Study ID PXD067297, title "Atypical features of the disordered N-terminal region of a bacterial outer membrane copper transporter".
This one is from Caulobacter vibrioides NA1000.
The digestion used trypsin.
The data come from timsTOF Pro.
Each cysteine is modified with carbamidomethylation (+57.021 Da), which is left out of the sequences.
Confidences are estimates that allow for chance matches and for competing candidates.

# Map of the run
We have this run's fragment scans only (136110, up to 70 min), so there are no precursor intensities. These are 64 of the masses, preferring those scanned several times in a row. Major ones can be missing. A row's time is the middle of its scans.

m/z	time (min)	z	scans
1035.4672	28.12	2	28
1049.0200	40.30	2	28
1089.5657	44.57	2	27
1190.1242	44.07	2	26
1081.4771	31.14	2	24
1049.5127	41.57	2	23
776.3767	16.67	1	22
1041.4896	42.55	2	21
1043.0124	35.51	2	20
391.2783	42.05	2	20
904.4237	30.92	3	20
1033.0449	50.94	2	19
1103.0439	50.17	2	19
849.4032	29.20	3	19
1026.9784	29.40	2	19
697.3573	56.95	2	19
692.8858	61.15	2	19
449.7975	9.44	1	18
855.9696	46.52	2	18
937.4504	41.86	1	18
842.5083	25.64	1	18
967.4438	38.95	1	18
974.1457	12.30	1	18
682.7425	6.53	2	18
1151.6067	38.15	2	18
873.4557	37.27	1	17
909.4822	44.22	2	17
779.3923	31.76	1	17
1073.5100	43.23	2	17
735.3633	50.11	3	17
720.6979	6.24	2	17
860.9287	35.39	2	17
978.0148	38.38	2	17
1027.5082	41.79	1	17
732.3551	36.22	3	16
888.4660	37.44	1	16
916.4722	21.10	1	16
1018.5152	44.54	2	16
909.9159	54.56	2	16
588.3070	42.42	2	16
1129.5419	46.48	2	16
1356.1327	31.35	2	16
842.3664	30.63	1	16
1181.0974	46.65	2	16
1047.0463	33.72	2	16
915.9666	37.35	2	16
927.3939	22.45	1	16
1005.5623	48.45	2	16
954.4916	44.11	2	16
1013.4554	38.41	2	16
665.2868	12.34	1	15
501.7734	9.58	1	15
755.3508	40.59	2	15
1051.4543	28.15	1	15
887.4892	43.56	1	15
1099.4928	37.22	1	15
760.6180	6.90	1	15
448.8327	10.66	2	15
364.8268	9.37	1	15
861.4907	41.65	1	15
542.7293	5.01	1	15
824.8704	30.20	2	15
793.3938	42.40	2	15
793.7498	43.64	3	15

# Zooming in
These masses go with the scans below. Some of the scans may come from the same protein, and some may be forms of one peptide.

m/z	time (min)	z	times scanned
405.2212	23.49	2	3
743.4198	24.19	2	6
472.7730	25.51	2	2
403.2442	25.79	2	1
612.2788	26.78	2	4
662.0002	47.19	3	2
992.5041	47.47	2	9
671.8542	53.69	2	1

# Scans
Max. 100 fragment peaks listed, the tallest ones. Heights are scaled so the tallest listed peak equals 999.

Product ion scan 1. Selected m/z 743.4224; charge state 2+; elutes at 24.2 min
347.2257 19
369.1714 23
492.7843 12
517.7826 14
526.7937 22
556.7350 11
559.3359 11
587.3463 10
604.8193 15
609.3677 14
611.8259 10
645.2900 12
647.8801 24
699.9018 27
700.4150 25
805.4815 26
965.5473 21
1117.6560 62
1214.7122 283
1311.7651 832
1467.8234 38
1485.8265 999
Likeliest peptide: SSPPPSKPVYVSIK
Certainty: confident
Fragment ions:
| m/z | ion |
|---|---|
| 347.2257 | y3 |
| 609.3677 | y5 |
| 805.4815 | y7 |
| 1117.6560 | y10 |
| 559.3359 | y10^2 |
| 1214.7122 | y11 |
| 1311.7651 | y12 |
| 699.9018 | y13^2 |
| 369.1714 | b4 |
| 647.8801 | y12-17^2 |
| 604.8193 | b12-18^2 |
| 1485.8265 | parent |

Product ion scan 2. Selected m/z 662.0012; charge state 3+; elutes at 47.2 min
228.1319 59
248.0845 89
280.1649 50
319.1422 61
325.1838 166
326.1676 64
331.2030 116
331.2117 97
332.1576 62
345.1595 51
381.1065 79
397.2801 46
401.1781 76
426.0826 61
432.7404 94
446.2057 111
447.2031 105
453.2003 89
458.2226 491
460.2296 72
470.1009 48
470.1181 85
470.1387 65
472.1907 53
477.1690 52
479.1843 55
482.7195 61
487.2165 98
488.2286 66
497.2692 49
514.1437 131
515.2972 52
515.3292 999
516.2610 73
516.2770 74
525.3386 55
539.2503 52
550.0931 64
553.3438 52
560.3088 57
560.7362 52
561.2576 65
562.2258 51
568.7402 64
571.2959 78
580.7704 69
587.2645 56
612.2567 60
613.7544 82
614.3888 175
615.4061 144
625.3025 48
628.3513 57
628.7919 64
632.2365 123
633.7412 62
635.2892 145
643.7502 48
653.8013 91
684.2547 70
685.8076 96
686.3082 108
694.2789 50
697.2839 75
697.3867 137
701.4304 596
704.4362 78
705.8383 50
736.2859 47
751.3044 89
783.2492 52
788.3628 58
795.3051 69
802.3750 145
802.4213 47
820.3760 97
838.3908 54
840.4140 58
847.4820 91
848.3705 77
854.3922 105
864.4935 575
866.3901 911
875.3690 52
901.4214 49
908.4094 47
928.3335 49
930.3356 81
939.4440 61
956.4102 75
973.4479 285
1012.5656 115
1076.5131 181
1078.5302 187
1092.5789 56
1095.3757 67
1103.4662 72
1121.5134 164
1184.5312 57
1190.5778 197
Likeliest peptide: VMNTLQDNGFYSVALVGR
Certainty: confident
Fragment ions:
| m/z | ion |
|---|---|
| 331.2117 | y3 |
| 515.3292 | y5 |
| 701.4304 | y7 |
| 864.4935 | y8 |
| 345.1595 | b3 |
| 446.2057 | b4 |
| 802.3750 | b7 |
| 973.4479 | b9 |
| 956.4102 | b9-17 |
| 319.1422 | internal NGF |
| 458.2226 | internal TLQD |

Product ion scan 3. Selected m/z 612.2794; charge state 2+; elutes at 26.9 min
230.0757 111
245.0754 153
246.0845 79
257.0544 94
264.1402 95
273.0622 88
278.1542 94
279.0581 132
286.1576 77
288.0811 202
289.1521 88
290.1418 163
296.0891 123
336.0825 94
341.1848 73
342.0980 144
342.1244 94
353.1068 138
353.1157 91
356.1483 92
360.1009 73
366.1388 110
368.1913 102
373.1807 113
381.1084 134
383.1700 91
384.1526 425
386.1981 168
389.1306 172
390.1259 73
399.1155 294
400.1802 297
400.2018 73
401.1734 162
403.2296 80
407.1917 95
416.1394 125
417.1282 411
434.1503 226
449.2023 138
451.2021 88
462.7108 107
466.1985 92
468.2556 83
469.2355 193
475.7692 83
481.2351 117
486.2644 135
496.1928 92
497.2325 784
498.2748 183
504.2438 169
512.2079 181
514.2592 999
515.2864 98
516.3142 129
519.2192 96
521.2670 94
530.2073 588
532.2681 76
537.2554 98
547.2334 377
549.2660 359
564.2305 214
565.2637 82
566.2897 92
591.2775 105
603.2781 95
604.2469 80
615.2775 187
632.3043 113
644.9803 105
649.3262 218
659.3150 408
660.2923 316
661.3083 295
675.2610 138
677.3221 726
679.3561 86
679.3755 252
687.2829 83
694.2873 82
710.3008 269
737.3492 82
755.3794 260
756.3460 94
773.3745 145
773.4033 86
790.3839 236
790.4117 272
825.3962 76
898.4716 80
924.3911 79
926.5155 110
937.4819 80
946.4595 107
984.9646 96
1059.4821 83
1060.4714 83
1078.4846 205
Likeliest peptide: QSGQLYLGDNE
Certainty: likely
Fragment ions:
| m/z | ion |
|---|---|
| 434.1503 | y4 |
| 547.2334 | y5 |
| 710.3008 | y6 |
| 401.1734 | b4 |
| 514.2592 | b5 |
| 677.3221 | b6 |
| 790.4117 | b7 |
| 245.0754 | y2-17 |
| 360.1009 | y3-17 |
| 416.1394 | y4-18 |
| 530.2073 | y5-17 |
| 383.1700 | b4-18 |
| 384.1526 | b4-17 |
| 497.2325 | b5-17 |
| 659.3150 | b6-18 |
| 660.2923 | b6-17 |
| 773.3745 | b7-17 |
| 373.1807 | a4 |
| 486.2644 | a5 |
| 649.3262 | a6 |
| 603.2781 | parent-18^2 |
| 230.0757 | internal DN |
| 400.1802 | internal LGDN |
| 449.2023 | internal YLGD |

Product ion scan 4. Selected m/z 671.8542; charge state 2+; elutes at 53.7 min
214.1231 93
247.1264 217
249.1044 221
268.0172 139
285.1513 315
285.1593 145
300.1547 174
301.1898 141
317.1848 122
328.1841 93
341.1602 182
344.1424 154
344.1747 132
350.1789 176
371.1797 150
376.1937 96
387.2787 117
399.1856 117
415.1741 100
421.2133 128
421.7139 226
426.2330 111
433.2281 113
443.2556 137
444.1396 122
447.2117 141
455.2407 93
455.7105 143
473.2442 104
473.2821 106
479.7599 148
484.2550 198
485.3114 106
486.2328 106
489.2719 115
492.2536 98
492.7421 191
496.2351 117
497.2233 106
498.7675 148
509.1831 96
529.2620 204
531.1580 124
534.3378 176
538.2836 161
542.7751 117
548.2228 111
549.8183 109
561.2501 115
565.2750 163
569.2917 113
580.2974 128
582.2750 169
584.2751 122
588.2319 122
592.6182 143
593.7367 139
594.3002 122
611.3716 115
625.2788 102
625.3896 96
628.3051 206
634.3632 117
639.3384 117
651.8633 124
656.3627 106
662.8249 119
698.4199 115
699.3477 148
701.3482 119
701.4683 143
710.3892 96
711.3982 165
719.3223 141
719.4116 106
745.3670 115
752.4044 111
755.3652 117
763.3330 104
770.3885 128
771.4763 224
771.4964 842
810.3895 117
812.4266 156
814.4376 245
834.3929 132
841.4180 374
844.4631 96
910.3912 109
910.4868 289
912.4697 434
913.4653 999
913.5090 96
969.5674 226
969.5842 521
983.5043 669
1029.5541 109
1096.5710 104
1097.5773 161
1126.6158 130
Likeliest peptide: AAAAPASAVMAALVE
Certainty: likely
Fragment ions:
| m/z | ion |
|---|---|
| 247.1264 | y2 |
| 214.1231 | b3 |
| 285.1593 | b4 |
| 710.3892 | b9 |
| 841.4180 | b10 |
| 912.4697 | b11 |
| 983.5043 | b12 |
| 1096.5710 | b13 |

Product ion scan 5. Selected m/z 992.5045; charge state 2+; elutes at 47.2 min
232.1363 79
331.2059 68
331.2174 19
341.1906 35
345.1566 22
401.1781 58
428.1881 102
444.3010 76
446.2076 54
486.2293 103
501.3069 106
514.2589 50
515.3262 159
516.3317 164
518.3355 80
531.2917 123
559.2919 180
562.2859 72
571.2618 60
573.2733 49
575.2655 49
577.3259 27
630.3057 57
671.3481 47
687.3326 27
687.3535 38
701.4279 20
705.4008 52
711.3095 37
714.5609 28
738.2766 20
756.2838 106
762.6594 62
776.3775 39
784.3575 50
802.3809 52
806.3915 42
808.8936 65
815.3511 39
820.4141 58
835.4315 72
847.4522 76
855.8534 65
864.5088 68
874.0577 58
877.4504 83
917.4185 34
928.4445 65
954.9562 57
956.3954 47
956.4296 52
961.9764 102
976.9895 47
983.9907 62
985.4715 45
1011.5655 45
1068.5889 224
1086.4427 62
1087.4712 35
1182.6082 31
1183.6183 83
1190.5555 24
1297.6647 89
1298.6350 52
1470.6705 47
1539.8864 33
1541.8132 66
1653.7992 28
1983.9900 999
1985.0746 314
The same neutral mass as scan 2, in a different charge state and at about the same time. Recurring here: scan 2's b3, b4, b7, y3, y5, y7 and y8.
Likeliest peptide: VMNTLQDNGFYSVALVGR
Certainty: confident
Fragment ions:
| m/z | ion |
|---|---|
| 232.1363 | y2 |
| 331.2059 | y3 |
| 444.3010 | y4 |
| 515.3262 | y5 |
| 701.4279 | y7 |
| 864.5088 | y8 |
| 1011.5655 | y9 |
| 1068.5889 | y10 |
| 1182.6082 | y11 |
| 1297.6647 | y12 |
| 820.4141 | y15^2 |
| 877.4504 | y16^2 |
| 345.1566 | b3 |
| 446.2076 | b4 |
| 559.2919 | b5 |
| 687.3535 | b6 |
| 802.3809 | b7 |
| 1653.7992 | b15 |
| 847.4522 | y8-17 |
| 428.1881 | b4-18 |
| 784.3575 | b7-18 |
| 956.4296 | b9-17 |
| 983.9907 | parent-17^2 |
| 1983.9900 | parent |

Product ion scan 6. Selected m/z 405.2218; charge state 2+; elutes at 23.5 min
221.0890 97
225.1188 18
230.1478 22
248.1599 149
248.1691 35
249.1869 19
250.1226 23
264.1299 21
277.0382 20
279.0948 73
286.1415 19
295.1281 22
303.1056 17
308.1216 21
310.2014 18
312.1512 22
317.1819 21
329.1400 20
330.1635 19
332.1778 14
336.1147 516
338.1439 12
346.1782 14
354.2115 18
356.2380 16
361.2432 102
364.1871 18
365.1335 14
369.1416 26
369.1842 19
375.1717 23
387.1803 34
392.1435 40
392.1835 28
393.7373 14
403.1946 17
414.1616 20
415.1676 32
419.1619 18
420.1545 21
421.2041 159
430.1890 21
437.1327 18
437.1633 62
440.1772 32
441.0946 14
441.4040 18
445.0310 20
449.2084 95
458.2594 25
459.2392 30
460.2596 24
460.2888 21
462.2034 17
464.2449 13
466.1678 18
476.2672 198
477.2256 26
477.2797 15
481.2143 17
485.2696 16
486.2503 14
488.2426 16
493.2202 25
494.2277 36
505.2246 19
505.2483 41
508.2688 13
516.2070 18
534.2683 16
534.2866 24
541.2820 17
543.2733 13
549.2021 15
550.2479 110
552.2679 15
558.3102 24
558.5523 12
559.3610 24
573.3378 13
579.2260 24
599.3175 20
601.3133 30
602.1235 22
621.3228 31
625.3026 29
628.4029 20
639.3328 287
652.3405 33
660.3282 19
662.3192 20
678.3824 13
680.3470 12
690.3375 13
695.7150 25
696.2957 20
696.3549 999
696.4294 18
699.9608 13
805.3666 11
Likeliest peptide: LGYDITK
Certainty: confident
Fragment ions:
| m/z | ion |
|---|---|
| 248.1599 | y2 |
| 361.2432 | y3 |
| 476.2672 | y4 |
| 639.3328 | y5 |
| 696.3549 | y6 |
| 230.1478 | y2-18 |
| 458.2594 | y4-18 |
| 459.2392 | y4-17 |
| 621.3228 | y5-18 |
| 279.0948 | internal YD |
| 330.1635 | internal DIT |
| 392.1835 | internal YDI |

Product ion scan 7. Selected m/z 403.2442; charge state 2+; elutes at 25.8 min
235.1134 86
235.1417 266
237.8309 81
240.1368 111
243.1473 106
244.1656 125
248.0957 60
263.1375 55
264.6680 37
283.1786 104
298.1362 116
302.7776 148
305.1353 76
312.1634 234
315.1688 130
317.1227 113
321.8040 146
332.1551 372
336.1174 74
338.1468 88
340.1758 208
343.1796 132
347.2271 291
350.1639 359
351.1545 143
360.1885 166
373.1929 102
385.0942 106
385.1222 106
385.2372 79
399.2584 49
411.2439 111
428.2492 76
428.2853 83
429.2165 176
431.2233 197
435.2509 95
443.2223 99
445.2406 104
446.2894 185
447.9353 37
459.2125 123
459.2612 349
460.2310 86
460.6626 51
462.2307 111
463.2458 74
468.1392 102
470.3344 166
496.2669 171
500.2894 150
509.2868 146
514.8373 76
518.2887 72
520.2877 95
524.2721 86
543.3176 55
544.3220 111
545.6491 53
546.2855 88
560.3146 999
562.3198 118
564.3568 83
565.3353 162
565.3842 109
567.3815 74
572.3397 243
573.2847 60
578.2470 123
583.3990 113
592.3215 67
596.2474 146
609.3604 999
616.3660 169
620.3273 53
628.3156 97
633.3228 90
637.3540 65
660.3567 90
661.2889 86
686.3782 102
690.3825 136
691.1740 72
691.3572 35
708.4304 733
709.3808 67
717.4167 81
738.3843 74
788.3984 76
Likeliest peptide: PVYVSIK
Certainty: probable
Fragment ions:
| m/z | ion |
|---|---|
| 347.2271 | y3 |
| 446.2894 | y4 |
| 609.3604 | y5 |
| 708.4304 | y6 |
| 360.1885 | b3 |
| 459.2612 | b4 |
| 546.2855 | b5 |
| 428.2853 | y4-18 |
| 592.3215 | y5-17 |

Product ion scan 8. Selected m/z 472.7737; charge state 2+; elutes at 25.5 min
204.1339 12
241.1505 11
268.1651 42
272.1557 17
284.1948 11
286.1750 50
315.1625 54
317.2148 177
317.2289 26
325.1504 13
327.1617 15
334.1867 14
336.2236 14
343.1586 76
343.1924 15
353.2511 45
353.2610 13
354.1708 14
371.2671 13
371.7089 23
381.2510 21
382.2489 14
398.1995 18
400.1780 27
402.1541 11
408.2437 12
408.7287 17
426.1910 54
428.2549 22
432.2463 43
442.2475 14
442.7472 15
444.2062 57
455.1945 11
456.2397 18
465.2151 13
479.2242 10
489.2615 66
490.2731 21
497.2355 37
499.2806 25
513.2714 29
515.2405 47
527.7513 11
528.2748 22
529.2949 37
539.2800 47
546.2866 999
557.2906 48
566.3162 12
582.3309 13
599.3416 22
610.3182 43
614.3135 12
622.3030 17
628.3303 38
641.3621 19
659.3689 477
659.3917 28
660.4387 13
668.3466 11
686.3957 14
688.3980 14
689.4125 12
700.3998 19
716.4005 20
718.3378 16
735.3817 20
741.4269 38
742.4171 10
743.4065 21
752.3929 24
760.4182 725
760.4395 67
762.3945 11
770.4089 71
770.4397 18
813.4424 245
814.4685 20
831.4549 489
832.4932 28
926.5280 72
Likeliest peptide: none found

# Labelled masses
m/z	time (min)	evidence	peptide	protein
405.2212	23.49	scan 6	LGYDITK	exbD
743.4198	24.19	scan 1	SSPPPSKPVYVSIK	exbD
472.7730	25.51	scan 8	no label	-
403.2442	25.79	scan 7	PVYVSIK	exbD
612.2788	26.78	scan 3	QSGQLYLGDNE (uncertain)	exbD, if the peptide is right
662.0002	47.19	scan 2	VMNTLQDNGFYSVALVGR	exbD
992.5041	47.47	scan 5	VMNTLQDNGFYSVALVGR	exbD
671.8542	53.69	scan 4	AAAAPASAVMAALVE (uncertain)	dprA, if the peptide is right

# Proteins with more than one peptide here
- Scans 1, 2, 5, 6 and 7: 4 peptides of TonB accessory protein exbD (exbD, A0A0H3C9Q8). These scans cover residues 59-72, 89-95 and 123-140 of its 144 residues. Scan 3 may belong here too.